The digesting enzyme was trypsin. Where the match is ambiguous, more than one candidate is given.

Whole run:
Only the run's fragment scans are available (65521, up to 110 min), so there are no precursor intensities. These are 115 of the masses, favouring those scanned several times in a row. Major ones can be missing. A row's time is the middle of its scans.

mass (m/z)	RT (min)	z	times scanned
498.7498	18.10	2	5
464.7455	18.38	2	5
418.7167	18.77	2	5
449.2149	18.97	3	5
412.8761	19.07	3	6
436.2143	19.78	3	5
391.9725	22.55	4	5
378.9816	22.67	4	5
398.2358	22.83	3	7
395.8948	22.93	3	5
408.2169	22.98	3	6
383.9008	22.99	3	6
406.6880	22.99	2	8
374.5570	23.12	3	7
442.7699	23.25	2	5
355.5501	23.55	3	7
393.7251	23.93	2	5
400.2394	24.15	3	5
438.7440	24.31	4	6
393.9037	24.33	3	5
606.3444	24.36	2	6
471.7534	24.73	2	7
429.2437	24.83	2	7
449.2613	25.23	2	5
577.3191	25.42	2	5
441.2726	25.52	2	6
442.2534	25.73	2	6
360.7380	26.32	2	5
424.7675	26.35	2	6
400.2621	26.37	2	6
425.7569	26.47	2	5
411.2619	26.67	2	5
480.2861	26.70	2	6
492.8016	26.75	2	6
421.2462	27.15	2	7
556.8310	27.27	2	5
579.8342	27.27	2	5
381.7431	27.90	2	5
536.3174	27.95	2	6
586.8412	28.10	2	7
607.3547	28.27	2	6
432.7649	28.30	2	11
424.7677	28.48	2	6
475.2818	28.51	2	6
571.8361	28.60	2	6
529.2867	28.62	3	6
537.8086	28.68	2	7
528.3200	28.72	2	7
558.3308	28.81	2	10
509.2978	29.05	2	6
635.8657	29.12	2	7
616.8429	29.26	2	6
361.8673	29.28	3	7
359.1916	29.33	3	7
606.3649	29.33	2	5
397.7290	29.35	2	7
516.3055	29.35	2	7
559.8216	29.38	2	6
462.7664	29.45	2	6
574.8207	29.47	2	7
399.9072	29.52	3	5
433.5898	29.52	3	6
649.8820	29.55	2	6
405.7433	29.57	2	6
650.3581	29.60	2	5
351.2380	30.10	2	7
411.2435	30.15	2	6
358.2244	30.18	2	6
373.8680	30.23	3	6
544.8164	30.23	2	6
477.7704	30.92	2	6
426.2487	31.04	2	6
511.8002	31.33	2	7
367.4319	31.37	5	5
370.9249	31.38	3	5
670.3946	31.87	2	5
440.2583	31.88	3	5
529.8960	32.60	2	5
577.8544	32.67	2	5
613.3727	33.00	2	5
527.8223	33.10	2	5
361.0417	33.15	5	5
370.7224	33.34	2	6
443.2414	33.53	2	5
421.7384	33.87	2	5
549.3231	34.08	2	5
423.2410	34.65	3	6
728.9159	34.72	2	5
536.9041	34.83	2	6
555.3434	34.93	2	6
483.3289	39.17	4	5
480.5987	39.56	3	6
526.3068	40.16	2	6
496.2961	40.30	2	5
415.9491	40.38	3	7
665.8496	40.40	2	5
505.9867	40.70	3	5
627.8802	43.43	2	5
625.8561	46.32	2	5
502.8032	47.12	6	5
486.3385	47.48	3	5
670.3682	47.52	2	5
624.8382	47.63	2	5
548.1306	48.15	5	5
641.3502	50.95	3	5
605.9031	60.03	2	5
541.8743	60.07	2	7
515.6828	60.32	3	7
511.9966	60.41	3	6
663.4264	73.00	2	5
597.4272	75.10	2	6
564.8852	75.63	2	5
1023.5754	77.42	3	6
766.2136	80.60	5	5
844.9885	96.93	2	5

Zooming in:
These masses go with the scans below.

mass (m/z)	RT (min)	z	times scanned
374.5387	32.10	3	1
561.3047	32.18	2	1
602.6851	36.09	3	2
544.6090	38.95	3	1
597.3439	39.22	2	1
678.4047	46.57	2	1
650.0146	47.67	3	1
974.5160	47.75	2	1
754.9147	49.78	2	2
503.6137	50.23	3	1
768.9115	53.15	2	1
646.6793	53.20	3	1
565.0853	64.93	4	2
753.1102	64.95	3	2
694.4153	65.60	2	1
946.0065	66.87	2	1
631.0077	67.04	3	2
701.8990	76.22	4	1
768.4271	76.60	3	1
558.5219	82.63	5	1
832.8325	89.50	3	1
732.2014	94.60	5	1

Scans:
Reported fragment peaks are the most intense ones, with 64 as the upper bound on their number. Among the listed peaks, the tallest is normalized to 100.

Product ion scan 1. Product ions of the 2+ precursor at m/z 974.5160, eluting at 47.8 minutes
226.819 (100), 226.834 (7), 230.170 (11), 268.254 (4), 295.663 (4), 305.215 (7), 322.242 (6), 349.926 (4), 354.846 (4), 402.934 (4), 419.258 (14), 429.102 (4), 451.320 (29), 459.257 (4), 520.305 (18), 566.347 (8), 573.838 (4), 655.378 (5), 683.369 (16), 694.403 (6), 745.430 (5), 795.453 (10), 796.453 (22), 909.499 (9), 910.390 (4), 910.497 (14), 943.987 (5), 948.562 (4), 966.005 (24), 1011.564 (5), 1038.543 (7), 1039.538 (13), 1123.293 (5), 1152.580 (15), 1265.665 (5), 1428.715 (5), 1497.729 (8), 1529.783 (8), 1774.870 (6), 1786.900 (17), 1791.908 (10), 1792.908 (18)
Peak labels: y1 (451.32); y2 (566.35); y3 (694.40); y4 (795.45); y5 (909.50); y6 (1038.54); y7 (1152.58); y8 (1265.67); y10 (1529.78); b1 (419.26); b2 (520.31); b3 (683.37); b4 (796.45); b5 (910.50); b6 (1039.54); a3 (655.38); p-NH3++ (966.01); whole tag (305.22)
Candidates, best first:
#1 [TMTpro]-NTYLNENTQDK[TMTpro] - confident, 99%

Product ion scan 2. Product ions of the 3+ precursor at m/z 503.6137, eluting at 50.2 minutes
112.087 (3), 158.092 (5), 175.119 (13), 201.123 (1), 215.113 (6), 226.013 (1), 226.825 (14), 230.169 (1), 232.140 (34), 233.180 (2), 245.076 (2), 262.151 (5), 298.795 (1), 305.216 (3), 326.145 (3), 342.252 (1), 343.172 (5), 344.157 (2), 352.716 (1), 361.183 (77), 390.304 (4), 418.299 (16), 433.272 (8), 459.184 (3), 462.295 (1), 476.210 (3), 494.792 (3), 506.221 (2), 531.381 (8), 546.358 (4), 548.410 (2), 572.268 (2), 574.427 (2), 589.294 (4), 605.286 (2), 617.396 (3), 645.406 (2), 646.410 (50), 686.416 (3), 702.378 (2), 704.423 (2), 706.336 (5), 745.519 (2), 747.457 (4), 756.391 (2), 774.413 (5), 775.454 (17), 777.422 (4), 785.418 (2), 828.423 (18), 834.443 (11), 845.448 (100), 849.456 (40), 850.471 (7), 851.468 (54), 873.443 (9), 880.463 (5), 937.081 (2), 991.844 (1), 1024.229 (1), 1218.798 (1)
Peak labels: y1 (175.12); y2 (262.15); y4 (506.22); y5 (605.29); y6 (706.34); b1 (433.27); b2 (546.36); b3 (617.40); b4 (704.42); y1-NH3 (158.09); b4-H2O (686.42); immonium R-NH3 (112.09); whole tag (305.22)
Candidates, best first:
#1 [TMTpro]-QLASVTVEDSR - fairly confident, 90%

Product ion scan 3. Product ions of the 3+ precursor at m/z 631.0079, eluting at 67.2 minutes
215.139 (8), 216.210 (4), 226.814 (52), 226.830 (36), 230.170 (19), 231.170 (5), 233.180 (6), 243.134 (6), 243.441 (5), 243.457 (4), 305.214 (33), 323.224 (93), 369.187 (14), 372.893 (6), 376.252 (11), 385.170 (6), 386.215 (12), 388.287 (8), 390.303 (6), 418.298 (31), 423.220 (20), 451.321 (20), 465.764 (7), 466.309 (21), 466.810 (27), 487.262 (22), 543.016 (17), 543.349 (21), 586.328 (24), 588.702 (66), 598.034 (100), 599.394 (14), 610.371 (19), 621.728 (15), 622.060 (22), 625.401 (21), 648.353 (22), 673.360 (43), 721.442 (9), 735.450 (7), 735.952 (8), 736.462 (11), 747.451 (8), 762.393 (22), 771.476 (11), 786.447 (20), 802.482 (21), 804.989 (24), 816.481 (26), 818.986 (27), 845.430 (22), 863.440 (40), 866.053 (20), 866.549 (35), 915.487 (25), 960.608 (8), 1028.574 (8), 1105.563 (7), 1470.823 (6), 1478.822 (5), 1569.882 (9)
Peak labels: y3 (386.22); y4 (487.26); y5 (586.33); y6 (673.36); y7 (786.45); y8 (915.49); y9 (1028.57); b1 (418.30); b3 (648.35); b4 (762.39); b5 (863.44); b7 (1105.56); y3-NH3 (369.19); b5-H2O (845.43); a1 (390.30); whole tag (305.21)
Candidates, best first:
#1 [TMTpro]-LDDNTIEISVTPNR - confident, 99%

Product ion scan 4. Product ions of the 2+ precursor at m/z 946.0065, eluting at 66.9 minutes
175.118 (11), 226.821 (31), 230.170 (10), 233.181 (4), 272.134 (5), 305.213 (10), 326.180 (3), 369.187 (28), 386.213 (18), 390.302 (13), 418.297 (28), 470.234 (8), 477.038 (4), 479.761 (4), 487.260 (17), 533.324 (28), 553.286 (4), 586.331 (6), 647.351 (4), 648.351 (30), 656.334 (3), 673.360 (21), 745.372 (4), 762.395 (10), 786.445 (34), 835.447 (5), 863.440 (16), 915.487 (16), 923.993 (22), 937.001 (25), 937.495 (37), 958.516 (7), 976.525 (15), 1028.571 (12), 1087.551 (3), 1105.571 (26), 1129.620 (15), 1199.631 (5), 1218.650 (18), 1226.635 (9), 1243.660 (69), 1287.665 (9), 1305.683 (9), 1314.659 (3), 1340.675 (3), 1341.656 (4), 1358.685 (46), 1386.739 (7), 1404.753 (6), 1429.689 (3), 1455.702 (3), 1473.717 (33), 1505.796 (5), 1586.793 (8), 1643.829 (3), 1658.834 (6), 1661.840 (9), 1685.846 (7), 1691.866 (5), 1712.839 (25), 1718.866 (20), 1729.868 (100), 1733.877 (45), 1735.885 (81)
Same neutral mass as scan 3, at another charge and at about the same time. Recurring here: scan 3's b7, y3, y4, y5, y6, y7, y8 and y9.
Peak labels: y1 (175.12); y3 (386.21); y4 (487.26); y5 (586.33); y6 (673.36); y7 (786.45); y8 (915.49); y9 (1028.57); y10 (1129.62); y11 (1243.66); y12 (1358.69); y13 (1473.72); b1 (418.30); b2 (533.32); b3 (648.35); b4 (762.40); b5 (863.44); b6 (976.53); b7 (1105.57); b8 (1218.65); b9 (1305.68); b10 (1404.75); b11 (1505.80); y2-NH3 (272.13); y3-NH3 (369.19); y4-NH3 (470.23); y6-NH3 (656.33); y11-NH3 (1226.64); y12-H2O (1340.68); y12-NH3 (1341.66); y13-H2O (1455.70); b4-NH3 (745.37); b6-H2O (958.52); b7-H2O (1087.55); b9-H2O (1287.67); b10-H2O (1386.74); a1 (390.30); a5 (835.45); p-H2O++ (937.00); p-NH3++ (937.50); whole tag (305.21)
Candidates, best first:
#1 [TMTpro]-LDDNTIEISVTPNR - confident, 99%

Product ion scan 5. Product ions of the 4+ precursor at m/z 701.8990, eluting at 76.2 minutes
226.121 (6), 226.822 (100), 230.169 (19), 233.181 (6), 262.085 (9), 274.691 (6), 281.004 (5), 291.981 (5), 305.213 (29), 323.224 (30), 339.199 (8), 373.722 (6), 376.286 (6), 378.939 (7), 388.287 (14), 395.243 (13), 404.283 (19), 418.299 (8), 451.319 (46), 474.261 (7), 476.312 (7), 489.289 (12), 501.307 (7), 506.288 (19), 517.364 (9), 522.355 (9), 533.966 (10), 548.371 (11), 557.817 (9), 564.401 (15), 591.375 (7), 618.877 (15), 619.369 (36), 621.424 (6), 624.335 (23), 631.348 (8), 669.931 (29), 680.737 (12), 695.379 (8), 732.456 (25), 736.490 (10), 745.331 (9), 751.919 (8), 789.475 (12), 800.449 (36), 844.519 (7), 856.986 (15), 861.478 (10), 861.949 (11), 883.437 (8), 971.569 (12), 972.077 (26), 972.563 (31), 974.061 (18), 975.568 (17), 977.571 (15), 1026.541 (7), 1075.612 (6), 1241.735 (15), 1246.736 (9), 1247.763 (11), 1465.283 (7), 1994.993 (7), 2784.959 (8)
Peak labels: y1 (451.32); y6 (977.57); y6++ (489.29); y7++ (557.82); y8++ (631.35); y9++ (695.38); y10++ (751.92); y11++ (800.45); y11+++ (533.97); y12++ (856.99); b2 (506.29); b3 (619.37); b4 (732.46); b5 (789.48); a3 (591.38); internal-GM[Oxidation]G (262.09); internal-PLQ (339.20); whole tag (305.21)
Candidates, best first:
#1 [TMTpro]-SNLIGM[Oxidation]GVLPLQFHPGTDRK[TMTpro] - confident, 99%

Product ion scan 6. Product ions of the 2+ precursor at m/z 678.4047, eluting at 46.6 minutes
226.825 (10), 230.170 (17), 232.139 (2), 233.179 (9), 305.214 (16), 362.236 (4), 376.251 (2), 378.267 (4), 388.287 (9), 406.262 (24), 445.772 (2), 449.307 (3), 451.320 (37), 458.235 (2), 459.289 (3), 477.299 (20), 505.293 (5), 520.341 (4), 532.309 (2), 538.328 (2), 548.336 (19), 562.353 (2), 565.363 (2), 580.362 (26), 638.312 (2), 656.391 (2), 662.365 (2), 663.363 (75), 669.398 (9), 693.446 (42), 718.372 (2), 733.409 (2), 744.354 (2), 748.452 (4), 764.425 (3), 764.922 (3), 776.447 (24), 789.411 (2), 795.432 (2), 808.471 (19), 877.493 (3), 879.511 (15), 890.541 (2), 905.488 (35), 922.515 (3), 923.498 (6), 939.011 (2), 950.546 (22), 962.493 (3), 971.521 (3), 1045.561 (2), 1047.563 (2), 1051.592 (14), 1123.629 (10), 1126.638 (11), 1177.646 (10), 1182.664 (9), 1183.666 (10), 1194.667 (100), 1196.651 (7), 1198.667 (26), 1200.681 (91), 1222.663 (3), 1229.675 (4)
Peak labels: y1 (451.32); y2 (580.36); y3 (693.45); y4 (808.47); y5 (879.51); y6 (950.55); b1 (406.26); b2 (477.30); b3 (548.34); b4 (663.36); b5 (776.45); b6 (905.49); y2-H2O (562.35); b2-H2O (459.29); a1 (378.27); a2 (449.31); a3 (520.34); a5 (748.45); a6 (877.49); p-H2O++ (669.40); whole tag (305.21)
Candidates, best first:
#1 [TMTpro]-TAADIEK[TMTpro] - confident, 99%

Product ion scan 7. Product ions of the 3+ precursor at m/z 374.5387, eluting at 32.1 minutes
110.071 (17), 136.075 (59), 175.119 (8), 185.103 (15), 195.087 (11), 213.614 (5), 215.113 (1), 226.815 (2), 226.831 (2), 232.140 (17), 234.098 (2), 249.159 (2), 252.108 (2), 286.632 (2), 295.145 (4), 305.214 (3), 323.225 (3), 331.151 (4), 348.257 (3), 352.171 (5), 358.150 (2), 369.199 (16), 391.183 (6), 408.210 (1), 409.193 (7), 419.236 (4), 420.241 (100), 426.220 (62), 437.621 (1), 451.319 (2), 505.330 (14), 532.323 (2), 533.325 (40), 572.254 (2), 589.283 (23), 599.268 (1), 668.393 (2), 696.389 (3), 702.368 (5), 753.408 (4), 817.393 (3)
Peak labels: y1 (175.12); y2 (232.14); y3 (369.20); y3++ (185.10); y4 (426.22); y4++ (213.61); y5 (589.28); y5++ (295.15); y6 (702.37); b1 (420.24); b2 (533.33); b3 (696.39); b4 (753.41); y2-NH3 (215.11); y3-NH3 (352.17); y4-H2O (408.21); y4-NH3 (409.19); y5-NH3 (572.25); y5-NH3++ (286.63); a2 (505.33); a3 (668.39); internal-GH (195.09); internal-GHG (252.11); internal-YGH (358.15); immonium H (110.07); immonium Y (136.08); whole tag (305.21)
Candidates, best first:
#1 [TMTpro]-DLYGHGR - confident, 99%

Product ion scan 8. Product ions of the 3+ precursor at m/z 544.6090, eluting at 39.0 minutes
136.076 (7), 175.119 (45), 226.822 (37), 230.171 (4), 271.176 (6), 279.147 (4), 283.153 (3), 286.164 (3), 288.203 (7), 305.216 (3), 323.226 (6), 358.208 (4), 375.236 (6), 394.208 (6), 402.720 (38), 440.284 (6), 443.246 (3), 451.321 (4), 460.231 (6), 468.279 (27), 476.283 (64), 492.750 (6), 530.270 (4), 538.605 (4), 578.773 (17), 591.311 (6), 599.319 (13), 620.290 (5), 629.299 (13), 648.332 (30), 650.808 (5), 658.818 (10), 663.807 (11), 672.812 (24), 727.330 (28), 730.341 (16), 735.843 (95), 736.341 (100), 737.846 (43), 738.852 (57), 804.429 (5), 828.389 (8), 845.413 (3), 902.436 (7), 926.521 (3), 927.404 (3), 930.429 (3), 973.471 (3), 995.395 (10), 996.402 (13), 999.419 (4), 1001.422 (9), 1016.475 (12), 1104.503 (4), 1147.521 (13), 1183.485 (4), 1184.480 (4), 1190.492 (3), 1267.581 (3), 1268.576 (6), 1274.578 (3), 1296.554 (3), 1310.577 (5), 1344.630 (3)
Peak labels: y1 (175.12); y2 (288.20); y3 (375.24); y4 (476.28); y5 (591.31); y6 (648.33); y7 (804.43); y7++ (402.72); y8++ (460.23); b1 (468.28); b2 (599.32); b4 (828.39); b5++ (492.75); b7++ (578.77); b8++ (629.30); b9 (1344.63); b9++ (672.81); y2-NH3 (271.18); y3-NH3 (358.21); y7-NH3++ (394.21); y8-NH3 (902.44); y9-NH3 (1016.48); y10-NH3 (1147.52); b8-H2O++ (620.29); b9-H2O++ (663.81); a1 (440.28); p-H2O+++ (538.61); immonium Y (136.08); whole tag (305.22)
Candidates, best first:
#1 [TMTpro]-YMNDRGDTSIR - confident, 99%

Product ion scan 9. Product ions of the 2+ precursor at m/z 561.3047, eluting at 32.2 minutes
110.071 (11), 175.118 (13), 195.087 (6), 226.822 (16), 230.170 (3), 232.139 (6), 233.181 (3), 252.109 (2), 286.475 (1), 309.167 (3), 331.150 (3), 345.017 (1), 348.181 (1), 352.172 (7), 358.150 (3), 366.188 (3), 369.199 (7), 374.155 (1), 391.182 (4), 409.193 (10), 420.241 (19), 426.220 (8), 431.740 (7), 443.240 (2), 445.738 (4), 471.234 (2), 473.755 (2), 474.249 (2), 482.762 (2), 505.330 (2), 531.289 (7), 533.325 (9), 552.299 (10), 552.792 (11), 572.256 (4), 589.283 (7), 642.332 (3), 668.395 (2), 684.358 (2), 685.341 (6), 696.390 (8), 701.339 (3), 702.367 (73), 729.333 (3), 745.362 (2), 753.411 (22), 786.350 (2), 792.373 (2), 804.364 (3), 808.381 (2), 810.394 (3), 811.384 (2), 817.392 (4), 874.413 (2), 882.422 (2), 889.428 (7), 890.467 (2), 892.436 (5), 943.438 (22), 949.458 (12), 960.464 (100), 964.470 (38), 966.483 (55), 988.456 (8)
The same neutral mass as scan 7, in a different charge state and at about the same time. The peaks in common include scan 7's b3, b4, y1, y2, y3, y4, y5 and y6.
Peak labels: y1 (175.12); y2 (232.14); y3 (369.20); y4 (426.22); y5 (589.28); y6 (702.37); b1 (420.24); b2 (533.33); b3 (696.39); b4 (753.41); b5 (890.47); b5++ (445.74); b6++ (474.25); y3-NH3 (352.17); y4-NH3 (409.19); y5-NH3 (572.26); y6-NH3 (685.34); a2 (505.33); a3 (668.40); p-H2O++ (552.30); p-NH3++ (552.79); internal-GH (195.09); internal-GHG (252.11); internal-YGH (358.15); internal-LYGH (471.23); immonium H (110.07)
Candidates, best first:
#1 [TMTpro]-DLYGHGR - confident, 99%

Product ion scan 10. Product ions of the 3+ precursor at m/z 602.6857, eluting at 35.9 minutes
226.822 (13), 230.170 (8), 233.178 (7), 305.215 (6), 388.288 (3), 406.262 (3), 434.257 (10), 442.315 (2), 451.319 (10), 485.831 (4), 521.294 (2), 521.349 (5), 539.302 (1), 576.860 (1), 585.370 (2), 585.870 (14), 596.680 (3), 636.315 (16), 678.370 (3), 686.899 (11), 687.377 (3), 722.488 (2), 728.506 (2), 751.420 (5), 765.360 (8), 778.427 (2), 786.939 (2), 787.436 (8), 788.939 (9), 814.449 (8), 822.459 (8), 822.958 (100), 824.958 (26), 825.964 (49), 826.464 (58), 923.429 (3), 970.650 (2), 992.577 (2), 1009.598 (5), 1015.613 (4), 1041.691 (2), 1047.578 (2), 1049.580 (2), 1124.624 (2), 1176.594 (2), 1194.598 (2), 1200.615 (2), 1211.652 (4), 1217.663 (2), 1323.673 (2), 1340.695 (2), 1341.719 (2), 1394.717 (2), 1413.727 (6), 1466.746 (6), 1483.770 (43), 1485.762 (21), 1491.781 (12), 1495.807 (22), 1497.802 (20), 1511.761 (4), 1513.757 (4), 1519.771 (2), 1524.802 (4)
Peak labels: y1 (451.32); y2++ (442.32); y3 (970.65); y3++ (485.83); y4 (1041.69); y4++ (521.35); y5++ (585.87); y7++ (686.90); b1 (434.26); b2 (521.29); b3 (636.32); b4 (765.36); b6 (923.43); b7++ (678.37); y5-H2O++ (576.86); a1 (406.26); p-H2O+++ (596.68); whole tag (305.22)
Candidates, best first:
#1 [TMTpro]-ESDEASK[TMTpro]K[TMTpro] - confident, 99%

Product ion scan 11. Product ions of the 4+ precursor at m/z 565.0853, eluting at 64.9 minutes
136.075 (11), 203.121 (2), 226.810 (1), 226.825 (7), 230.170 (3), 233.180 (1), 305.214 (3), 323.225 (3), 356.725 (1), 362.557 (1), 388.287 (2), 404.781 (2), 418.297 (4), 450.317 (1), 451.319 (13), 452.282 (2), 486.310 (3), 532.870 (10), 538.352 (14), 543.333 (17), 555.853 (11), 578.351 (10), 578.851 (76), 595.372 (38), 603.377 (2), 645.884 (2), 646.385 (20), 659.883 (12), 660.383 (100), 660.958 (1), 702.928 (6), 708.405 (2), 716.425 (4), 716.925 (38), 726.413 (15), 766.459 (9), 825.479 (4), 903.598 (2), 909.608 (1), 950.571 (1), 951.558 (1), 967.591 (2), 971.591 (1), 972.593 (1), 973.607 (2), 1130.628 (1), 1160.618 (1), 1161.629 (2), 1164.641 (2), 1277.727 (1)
Peak labels: y1 (451.32); y2 (538.35); y3 (595.37); y4 (726.41); y5 (825.48); b2++ (404.78); b3++ (486.31); b5++ (543.33); b6++ (578.85); b7++ (660.38); b8++ (716.93); b9++ (766.46); y3-NH3 (578.35); y4-H2O (708.41); immonium Y (136.08); whole tag (305.21)
Candidates, best first:
#1 [TMTpro]-K[TMTpro]AYGGAYIVMGSK[TMTpro] - confident, 99%

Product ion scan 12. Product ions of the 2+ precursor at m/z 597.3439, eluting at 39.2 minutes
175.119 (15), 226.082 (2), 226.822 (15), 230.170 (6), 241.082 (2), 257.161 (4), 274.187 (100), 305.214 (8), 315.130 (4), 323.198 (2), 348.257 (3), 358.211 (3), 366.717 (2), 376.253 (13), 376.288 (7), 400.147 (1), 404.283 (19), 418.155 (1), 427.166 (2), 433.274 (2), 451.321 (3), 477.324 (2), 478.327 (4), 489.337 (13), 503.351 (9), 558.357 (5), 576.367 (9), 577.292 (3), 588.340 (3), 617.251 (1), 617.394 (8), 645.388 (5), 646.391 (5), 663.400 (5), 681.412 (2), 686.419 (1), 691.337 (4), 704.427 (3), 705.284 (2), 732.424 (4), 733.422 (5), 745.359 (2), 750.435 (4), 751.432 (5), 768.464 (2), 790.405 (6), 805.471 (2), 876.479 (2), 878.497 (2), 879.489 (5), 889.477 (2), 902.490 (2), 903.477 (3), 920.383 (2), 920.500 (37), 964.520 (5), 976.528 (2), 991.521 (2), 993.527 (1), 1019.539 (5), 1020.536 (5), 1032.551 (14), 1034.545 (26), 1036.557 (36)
Peak labels: y1 (175.12); y2 (274.19); y5 (577.29); y6 (691.34); y7 (790.41); b1 (404.28); b2 (503.35); b3 (617.39); b4 (704.43); b5 (805.47); b6 (920.50); y2-NH3 (257.16); b4-H2O (686.42); b6-H2O (902.49); b6-NH3 (903.48); a1 (376.29); p-H2O++ (588.34); internal-NSTD (418.16); whole tag (305.21)
Candidates, best first:
#1 [TMTpro]-VVNSTDVR - confident, 99%

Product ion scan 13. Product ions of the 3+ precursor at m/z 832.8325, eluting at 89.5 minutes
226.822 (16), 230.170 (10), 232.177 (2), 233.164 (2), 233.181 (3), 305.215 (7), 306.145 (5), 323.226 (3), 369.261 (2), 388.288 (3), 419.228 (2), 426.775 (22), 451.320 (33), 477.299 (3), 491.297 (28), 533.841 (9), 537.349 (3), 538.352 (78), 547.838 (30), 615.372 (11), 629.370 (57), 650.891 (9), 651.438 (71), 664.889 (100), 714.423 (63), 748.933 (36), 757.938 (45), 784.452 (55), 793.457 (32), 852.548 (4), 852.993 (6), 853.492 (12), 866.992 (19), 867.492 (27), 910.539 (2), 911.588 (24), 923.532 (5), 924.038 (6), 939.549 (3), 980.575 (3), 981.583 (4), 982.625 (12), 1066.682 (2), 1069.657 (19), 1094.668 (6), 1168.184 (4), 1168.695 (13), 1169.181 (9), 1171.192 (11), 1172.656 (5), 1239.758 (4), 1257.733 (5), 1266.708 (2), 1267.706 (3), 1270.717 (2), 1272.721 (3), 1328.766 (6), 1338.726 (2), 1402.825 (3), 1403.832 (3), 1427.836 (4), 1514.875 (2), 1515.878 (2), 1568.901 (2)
Peak labels: y1 (451.32); y2 (538.35); y3 (651.44); y5 (911.59); y6 (982.63); y7 (1069.66); y9 (1239.76); y10 (1402.83); b1++ (369.26); b2 (852.55); b2++ (426.78); b3 (981.58); b3++ (491.30); b4 (1094.67); b4++ (547.84); b5 (1257.73); b5++ (629.37); b6 (1328.77); b6++ (664.89); b7 (1427.84); b7++ (714.42); b8 (1514.88); b8++ (757.94); b9++ (793.46); b10++ (866.99); b11++ (923.53); b8-H2O++ (748.93); b9-H2O++ (784.45); internal-SAF (306.15); internal-SAFI (419.23); whole tag (305.22); b10++ 13C (867.49); b11++ 13C (924.04); y10 13C (1403.83); b8 13C (1515.88)
Candidates, best first:
#1 [TMTpro]-K[TMTpro]DEIYAVSAFILSK[TMTpro] - confident, 99%

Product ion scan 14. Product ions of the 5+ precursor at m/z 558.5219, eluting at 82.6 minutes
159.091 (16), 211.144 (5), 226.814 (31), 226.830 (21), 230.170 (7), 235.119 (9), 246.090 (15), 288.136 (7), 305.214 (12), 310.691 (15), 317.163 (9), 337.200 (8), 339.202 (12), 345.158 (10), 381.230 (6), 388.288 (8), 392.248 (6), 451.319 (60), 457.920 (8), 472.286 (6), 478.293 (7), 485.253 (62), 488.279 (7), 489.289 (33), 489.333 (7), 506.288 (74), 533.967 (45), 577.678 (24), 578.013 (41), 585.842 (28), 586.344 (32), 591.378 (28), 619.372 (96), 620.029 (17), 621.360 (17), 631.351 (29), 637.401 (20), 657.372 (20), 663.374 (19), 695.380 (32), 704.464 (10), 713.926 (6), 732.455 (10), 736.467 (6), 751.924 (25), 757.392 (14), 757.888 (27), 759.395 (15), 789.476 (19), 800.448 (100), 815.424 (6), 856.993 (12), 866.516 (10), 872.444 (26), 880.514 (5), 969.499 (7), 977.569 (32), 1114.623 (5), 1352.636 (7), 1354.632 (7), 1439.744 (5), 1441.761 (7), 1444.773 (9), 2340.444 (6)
Compared with scan 5, this peptide measures about 15.99 Da lighter. Recurring here: scan 5's y6, y6++, y8++, y9++, y10++, y11++, y11+++ and y12++.
Peak labels: y1 (451.32); y5 (880.51); y6 (977.57); y6++ (489.29); y7 (1114.62); y8++ (631.35); y9++ (695.38); y10++ (751.92); y11++ (800.45); y11+++ (533.97); y12++ (856.99); b1 (392.25); b2 (506.29); b3 (619.37); b4 (732.46); b5 (789.48); b2-H2O (488.28); a2 (478.29); a3 (591.38); a4 (704.46); internal-LP (211.14); internal-HP (235.12); internal-GMG (246.09); internal-MGV (288.14); internal-PLQ (339.20); internal-GMGV (345.16); whole tag (305.21)
Candidates, best first:
#1 [TMTpro]-SNLIGMGVLPLQFHPGTDRK[TMTpro] - confident, 99%

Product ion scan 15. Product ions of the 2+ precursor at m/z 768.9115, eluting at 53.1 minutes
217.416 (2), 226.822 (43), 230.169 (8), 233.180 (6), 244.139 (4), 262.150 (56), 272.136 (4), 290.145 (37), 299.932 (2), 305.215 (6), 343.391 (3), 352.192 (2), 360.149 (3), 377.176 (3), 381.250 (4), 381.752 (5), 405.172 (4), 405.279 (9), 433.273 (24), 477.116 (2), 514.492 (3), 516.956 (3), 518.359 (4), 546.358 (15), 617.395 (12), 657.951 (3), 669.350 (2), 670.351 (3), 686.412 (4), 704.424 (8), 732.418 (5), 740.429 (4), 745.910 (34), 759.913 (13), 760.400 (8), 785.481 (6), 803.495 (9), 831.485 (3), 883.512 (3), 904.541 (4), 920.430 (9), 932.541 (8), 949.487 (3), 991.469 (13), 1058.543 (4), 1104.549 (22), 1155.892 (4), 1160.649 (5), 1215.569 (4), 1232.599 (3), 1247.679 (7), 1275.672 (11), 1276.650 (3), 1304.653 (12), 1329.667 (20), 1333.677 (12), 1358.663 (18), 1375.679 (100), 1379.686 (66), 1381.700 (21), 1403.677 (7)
Against scan 2, this peptide measures about 27.99 Da heavier. Recurring here: that scan's b1, b2, b3, b4 and y2.
Peak labels: y2 (262.15); y3 (377.18); y8 (920.43); y9 (991.47); y10 (1104.55); b1 (433.27); b2 (546.36); b3 (617.40); b4 (704.42); b5 (803.50); b6 (932.54); b8 (1160.65); b9 (1275.67); y2-H2O (244.14); y3-NH3 (360.15); b4-H2O (686.41); b5-H2O (785.48); a1 (405.28); a2 (518.36); a6 (904.54); a9 (1247.68); p-H2O++ (759.91); p-NH3++ (760.40); whole tag (305.22)
Candidates, best first:
#1 [TMTpro]-QLASVT[Formyl]VEDSR - leaning, 80%

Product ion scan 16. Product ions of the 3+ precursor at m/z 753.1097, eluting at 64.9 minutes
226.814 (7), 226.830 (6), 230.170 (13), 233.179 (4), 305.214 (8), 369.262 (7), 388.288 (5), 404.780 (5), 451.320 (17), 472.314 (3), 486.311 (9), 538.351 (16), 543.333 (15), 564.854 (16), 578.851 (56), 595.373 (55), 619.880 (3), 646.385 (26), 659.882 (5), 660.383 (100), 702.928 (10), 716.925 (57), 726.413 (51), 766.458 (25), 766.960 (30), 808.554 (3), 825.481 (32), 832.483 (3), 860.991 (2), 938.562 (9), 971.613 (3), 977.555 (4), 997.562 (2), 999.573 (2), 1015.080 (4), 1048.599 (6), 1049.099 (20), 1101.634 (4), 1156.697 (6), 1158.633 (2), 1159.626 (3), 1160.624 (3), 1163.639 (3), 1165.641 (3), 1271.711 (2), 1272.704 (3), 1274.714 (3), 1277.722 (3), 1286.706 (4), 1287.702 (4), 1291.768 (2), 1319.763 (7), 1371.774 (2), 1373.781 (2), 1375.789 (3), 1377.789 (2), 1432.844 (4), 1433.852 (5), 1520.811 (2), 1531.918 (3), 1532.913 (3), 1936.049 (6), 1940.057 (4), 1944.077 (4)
The same neutral mass as scan 11, at another charge and at about the same time. Shared peaks include that scan's b7++, b8++, b9++, y1, y2, y3, y4 and y5.
Peak labels: y1 (451.32); y2 (538.35); y3 (595.37); y4 (726.41); y5 (825.48); y6 (938.56); y7 (1101.63); y10 (1286.71); y12 (1520.81); b1++ (369.26); b2 (808.55); b2++ (404.78); b3 (971.61); b3++ (486.31); b5++ (543.33); b6 (1156.70); b6++ (578.85); b7 (1319.76); b7++ (660.38); b8 (1432.84); b8++ (716.93); b9 (1531.92); b9++ (766.46); a7 (1291.77); whole tag (305.21); b9++ 13C (766.96); y10 13C (1287.70); b8 13C (1433.85); b9 13C (1532.91)
Candidates, best first:
#1 [TMTpro]-K[TMTpro]AYGGAYIVMGSK[TMTpro] - confident, 99%

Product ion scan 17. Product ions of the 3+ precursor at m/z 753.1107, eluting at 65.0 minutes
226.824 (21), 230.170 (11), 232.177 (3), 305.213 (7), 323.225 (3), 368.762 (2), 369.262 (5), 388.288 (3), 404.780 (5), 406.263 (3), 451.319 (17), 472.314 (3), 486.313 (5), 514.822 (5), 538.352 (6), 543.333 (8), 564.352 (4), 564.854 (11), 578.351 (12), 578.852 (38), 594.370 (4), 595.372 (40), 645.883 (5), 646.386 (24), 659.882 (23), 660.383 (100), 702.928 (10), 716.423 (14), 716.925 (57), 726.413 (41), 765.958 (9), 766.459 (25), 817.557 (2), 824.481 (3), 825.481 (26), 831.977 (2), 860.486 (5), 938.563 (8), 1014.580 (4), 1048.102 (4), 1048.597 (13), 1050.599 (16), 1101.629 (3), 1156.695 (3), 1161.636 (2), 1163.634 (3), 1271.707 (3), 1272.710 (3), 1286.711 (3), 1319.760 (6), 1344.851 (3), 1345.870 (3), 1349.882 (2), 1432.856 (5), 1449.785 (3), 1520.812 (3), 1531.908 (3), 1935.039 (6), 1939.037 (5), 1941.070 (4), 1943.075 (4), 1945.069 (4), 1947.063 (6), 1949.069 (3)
The same neutral mass as scan 11, in a different charge state and at about the same time. Shared peaks include scan 11's b7++, b8++, b9++, y1, y2, y3, y4 and y5.
Peak labels: y1 (451.32); y2 (538.35); y3 (595.37); y4 (726.41); y5 (825.48); y6 (938.56); y7 (1101.63); y10 (1286.71); y12 (1520.81); b1++ (369.26); b2++ (404.78); b3++ (486.31); b4++ (514.82); b5++ (543.33); b6 (1156.70); b6++ (578.85); b7 (1319.76); b7++ (660.38); b8 (1432.86); b8++ (716.93); b9 (1531.91); b9++ (766.46); b10++ (831.98); b11++ (860.49); y3-NH3 (578.35); whole tag (305.21)
Candidates, best first:
#1 [TMTpro]-K[TMTpro]AYGGAYIVMGSK[TMTpro] - confident, 99%

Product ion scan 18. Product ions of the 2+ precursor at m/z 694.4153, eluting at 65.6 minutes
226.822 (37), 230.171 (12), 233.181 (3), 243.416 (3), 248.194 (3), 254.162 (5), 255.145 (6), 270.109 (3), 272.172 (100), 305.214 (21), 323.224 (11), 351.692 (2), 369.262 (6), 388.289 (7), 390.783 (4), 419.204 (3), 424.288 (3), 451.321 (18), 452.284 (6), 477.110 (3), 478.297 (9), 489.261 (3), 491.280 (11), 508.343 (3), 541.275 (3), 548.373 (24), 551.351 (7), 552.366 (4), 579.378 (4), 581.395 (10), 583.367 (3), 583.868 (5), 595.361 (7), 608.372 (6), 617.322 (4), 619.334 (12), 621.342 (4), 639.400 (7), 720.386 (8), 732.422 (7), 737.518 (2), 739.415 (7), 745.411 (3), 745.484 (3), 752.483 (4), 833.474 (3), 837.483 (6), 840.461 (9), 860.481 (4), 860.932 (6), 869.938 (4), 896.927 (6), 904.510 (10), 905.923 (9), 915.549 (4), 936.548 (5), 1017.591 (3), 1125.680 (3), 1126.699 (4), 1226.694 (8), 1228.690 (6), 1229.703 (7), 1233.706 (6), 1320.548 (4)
Peak labels: y1 (451.32); y2 (548.37); y5 (837.48); y6 (936.55); b1 (452.28); b2 (551.35); b3 (608.37); b4 (739.42); b5 (840.46); a1 (424.29); whole tag (305.21)
Candidates, best first:
#1 [TMTpro]-FVGMTPK[TMTpro] - confident, 99%

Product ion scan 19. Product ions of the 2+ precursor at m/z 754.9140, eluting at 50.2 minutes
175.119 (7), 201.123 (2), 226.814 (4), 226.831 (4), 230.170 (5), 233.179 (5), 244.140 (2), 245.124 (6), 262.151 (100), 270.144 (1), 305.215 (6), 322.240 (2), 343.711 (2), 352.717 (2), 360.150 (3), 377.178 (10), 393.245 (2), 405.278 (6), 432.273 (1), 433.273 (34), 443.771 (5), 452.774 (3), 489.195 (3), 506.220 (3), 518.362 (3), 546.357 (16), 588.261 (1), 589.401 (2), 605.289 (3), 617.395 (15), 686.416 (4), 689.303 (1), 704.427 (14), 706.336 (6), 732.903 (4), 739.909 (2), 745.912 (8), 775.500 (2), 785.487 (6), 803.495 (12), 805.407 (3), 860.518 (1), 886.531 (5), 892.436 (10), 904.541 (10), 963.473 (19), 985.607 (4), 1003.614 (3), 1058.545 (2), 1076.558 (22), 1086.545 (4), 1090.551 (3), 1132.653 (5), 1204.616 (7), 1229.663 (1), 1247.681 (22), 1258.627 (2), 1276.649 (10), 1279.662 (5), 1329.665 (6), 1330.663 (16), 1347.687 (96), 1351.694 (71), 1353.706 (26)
Same neutral mass as scan 2, at another charge and at about the same time. Shared peaks include scan 2's b2, b3, b4, y1, y2, y4, y5 and y6.
Peak labels: y1 (175.12); y2 (262.15); y3 (377.18); y4 (506.22); y5 (605.29); y6 (706.34); y7 (805.41); y8 (892.44); y9 (963.47); y10 (1076.56); b1 (433.27); b2 (546.36); b3 (617.40); b4 (704.43); b5 (803.50); b6 (904.54); b7 (1003.61); b8 (1132.65); b9 (1247.68); y2-H2O (244.14); y2-NH3 (245.12); y3-NH3 (360.15); y4-NH3 (489.20); y5-NH3 (588.26); y6-NH3 (689.30); y10-H2O (1058.55); b4-H2O (686.42); b5-H2O (785.49); b6-H2O (886.53); b7-H2O (985.61); b9-H2O (1229.66); a1 (405.28); a2 (518.36); a3 (589.40); a5 (775.50); p-H2O++ (745.91); internal-VT (201.12); whole tag (305.22)
Candidates, best first:
#1 [TMTpro]-QLASVTVEDSR - confident, 99%

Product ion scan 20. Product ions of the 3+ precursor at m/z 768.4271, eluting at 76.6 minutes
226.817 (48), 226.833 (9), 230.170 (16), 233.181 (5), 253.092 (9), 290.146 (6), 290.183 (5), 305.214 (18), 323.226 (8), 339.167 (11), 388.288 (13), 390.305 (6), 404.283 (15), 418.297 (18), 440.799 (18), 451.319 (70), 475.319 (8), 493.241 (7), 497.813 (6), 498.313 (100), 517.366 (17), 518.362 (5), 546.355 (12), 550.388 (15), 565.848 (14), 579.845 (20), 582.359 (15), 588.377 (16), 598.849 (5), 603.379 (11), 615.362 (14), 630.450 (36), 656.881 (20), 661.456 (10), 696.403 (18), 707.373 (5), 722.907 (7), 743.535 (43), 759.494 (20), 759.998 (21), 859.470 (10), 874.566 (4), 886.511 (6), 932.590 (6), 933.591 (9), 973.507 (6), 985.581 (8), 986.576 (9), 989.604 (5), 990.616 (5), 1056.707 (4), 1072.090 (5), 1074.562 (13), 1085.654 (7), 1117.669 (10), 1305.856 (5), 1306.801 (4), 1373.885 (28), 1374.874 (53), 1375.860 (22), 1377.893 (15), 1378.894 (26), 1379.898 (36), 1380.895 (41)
Peak labels: y1 (451.32); y2 (582.36); y3 (696.40); y4 (859.47); y5 (973.51); y6 (1074.56); b1 (404.28); b2 (517.37); b3 (630.45); b4 (743.54); b5++ (440.80); b6++ (498.31); b7++ (579.85); b8++ (615.36); b10++ (722.91); b9-H2O++ (656.88); whole tag (305.21)
Candidates, best first:
#1 [TMTpro]-VLLLHDYATNYNMK[TMTpro] - confident, 99%
Further peaks fit a co-eluting peptide: [TMTpro]-IGAGPWVVK[TMTpro] (2+), giving b2 (475.32); b3 (546.36); y2 (550.39); b4 (603.38); b6 (886.51); y5 (932.59); b7 (985.58); y6 (989.60); y8 (1117.67)

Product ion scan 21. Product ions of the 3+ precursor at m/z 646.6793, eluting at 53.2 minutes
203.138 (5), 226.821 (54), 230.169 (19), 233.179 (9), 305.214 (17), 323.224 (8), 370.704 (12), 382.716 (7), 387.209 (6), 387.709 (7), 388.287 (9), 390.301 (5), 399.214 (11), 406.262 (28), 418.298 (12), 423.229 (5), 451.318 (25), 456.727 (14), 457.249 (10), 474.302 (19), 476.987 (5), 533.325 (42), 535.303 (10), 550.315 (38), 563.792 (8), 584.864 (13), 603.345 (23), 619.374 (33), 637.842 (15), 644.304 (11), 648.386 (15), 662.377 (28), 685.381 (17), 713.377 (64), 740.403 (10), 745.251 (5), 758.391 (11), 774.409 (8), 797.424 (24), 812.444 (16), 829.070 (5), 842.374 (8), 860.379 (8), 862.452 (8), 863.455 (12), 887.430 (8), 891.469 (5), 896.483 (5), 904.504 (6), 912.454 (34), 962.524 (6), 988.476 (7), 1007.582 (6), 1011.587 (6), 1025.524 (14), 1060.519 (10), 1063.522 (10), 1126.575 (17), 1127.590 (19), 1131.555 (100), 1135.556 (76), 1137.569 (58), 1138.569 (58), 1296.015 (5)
Peak labels: y4 (474.30); y5 (603.35); y6 (740.40); y6++ (370.70); y7 (797.42); y7++ (399.21); y8 (912.45); y8++ (456.73); y9 (1025.52); y10 (1126.58); y10++ (563.79); b1 (406.26); b3 (550.32); b4 (713.38); b5 (812.44); a4 (685.38); whole tag (305.21)
Candidates, best first:
#1 [TMTpro]-TSGYVTLDGHEVVTR - confident, 99%

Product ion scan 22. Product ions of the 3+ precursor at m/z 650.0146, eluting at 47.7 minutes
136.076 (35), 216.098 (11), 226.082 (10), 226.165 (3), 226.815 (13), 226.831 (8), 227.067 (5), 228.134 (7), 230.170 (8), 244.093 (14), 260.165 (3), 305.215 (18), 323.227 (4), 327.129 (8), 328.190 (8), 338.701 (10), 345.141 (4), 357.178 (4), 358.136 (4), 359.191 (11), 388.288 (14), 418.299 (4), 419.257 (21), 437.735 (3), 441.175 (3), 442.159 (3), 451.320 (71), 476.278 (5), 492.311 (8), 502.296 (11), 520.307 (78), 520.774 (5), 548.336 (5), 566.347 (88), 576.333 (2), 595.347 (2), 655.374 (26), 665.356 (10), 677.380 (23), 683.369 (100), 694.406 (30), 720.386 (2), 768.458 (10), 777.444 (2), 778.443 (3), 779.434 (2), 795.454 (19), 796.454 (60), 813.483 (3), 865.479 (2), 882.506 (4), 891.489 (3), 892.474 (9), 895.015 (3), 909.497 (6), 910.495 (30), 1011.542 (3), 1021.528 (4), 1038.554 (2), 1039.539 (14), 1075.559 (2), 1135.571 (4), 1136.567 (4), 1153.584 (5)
The same neutral mass as scan 1, in a different charge state and at about the same time. The peaks in common include that scan's b4, b5, b6, y1, y2, y3, y4 and y5.
Peak labels: y1 (451.32); y1++ (226.17); y2 (566.35); y3 (694.41); y4 (795.45); y5 (909.50); b1 (419.26); b2 (520.31); b3 (683.37); b4 (796.45); b5 (910.50); b6 (1039.54); b7 (1153.58); y2-H2O (548.34); y3-NH3 (677.38); y3-H2O++ (338.70); y4-H2O (777.44); y5-H2O (891.49); b2-H2O (502.30); b3-H2O (665.36); b4-H2O (778.44); b4-NH3 (779.43); b6-H2O (1021.53); b7-H2O (1135.57); a2 (492.31); a3 (655.37); a4 (768.46); a5 (882.51); a6 (1011.54); internal-NT (216.10); internal-NE-H2O (226.08); internal-LN (228.13); internal-NE (244.09); internal-ENT-H2O (327.13); internal-ENT (345.14); internal-LNE (357.18); internal-NEN (358.14); immonium Y (136.08); whole tag (305.22); b7-H2O 13C (1136.57)
Candidates, best first:
#1 [TMTpro]-NTYLNENTQDK[TMTpro] - confident, 99%

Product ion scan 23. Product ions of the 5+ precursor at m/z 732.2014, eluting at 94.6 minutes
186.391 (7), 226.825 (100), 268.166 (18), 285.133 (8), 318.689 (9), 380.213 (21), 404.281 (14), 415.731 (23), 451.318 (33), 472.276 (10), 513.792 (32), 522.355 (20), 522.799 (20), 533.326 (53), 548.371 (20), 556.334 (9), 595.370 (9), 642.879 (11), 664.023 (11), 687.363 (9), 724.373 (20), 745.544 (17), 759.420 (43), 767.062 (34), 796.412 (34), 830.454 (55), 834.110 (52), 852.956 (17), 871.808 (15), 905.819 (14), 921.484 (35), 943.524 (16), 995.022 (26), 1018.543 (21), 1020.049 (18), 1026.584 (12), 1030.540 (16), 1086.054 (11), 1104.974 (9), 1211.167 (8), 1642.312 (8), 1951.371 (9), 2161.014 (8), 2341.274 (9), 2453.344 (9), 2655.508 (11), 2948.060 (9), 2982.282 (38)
Peak labels: y1 (451.32); y8++ (642.88); y12++ (852.96); y13++ (921.48); y14++ (995.02); y15++ (1030.54); y15+++ (687.36); y18+++ (796.41); y19+++ (834.11); y20+++ (871.81); b1 (404.28); b2 (533.33); b4 (759.42); b5 (830.45); y16-NH3++ (1086.05); b7-H2O (1026.58); internal-FH (285.13)
Candidates, best first:
#1 [TMTpro]-VEPEALTLLAQQAFHDASFMLRPAHQK[TMTpro] - confident, 99%

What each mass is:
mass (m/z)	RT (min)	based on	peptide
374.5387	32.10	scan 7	[TMTpro]-DLYGHGR
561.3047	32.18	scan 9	[TMTpro]-DLYGHGR
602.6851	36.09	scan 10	[TMTpro]-ESDEASK[TMTpro]K[TMTpro]
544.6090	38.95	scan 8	[TMTpro]-YMNDRGDTSIR
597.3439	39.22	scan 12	[TMTpro]-VVNSTDVR
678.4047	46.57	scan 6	[TMTpro]-TAADIEK[TMTpro]
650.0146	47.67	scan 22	[TMTpro]-NTYLNENTQDK[TMTpro]
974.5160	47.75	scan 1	[TMTpro]-NTYLNENTQDK[TMTpro]
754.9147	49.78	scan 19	[TMTpro]-QLASVTVEDSR
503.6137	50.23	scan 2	[TMTpro]-QLASVTVEDSR
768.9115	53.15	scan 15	[TMTpro]-QLASVT[Formyl]VEDSR (uncertain)
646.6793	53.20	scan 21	[TMTpro]-TSGYVTLDGHEVVTR
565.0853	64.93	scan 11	[TMTpro]-K[TMTpro]AYGGAYIVMGSK[TMTpro]
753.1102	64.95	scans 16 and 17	[TMTpro]-K[TMTpro]AYGGAYIVMGSK[TMTpro]
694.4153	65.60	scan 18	[TMTpro]-FVGMTPK[TMTpro]
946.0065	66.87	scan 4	[TMTpro]-LDDNTIEISVTPNR
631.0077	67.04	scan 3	[TMTpro]-LDDNTIEISVTPNR
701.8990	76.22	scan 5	[TMTpro]-SNLIGM[Oxidation]GVLPLQFHPGTDRK[TMTpro]
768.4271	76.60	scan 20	[TMTpro]-VLLLHDYATNYNMK[TMTpro]
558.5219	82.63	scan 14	[TMTpro]-SNLIGMGVLPLQFHPGTDRK[TMTpro]
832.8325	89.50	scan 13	[TMTpro]-K[TMTpro]DEIYAVSAFILSK[TMTpro]
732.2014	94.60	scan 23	[TMTpro]-VEPEALTLLAQQAFHDASFMLRPAHQK[TMTpro]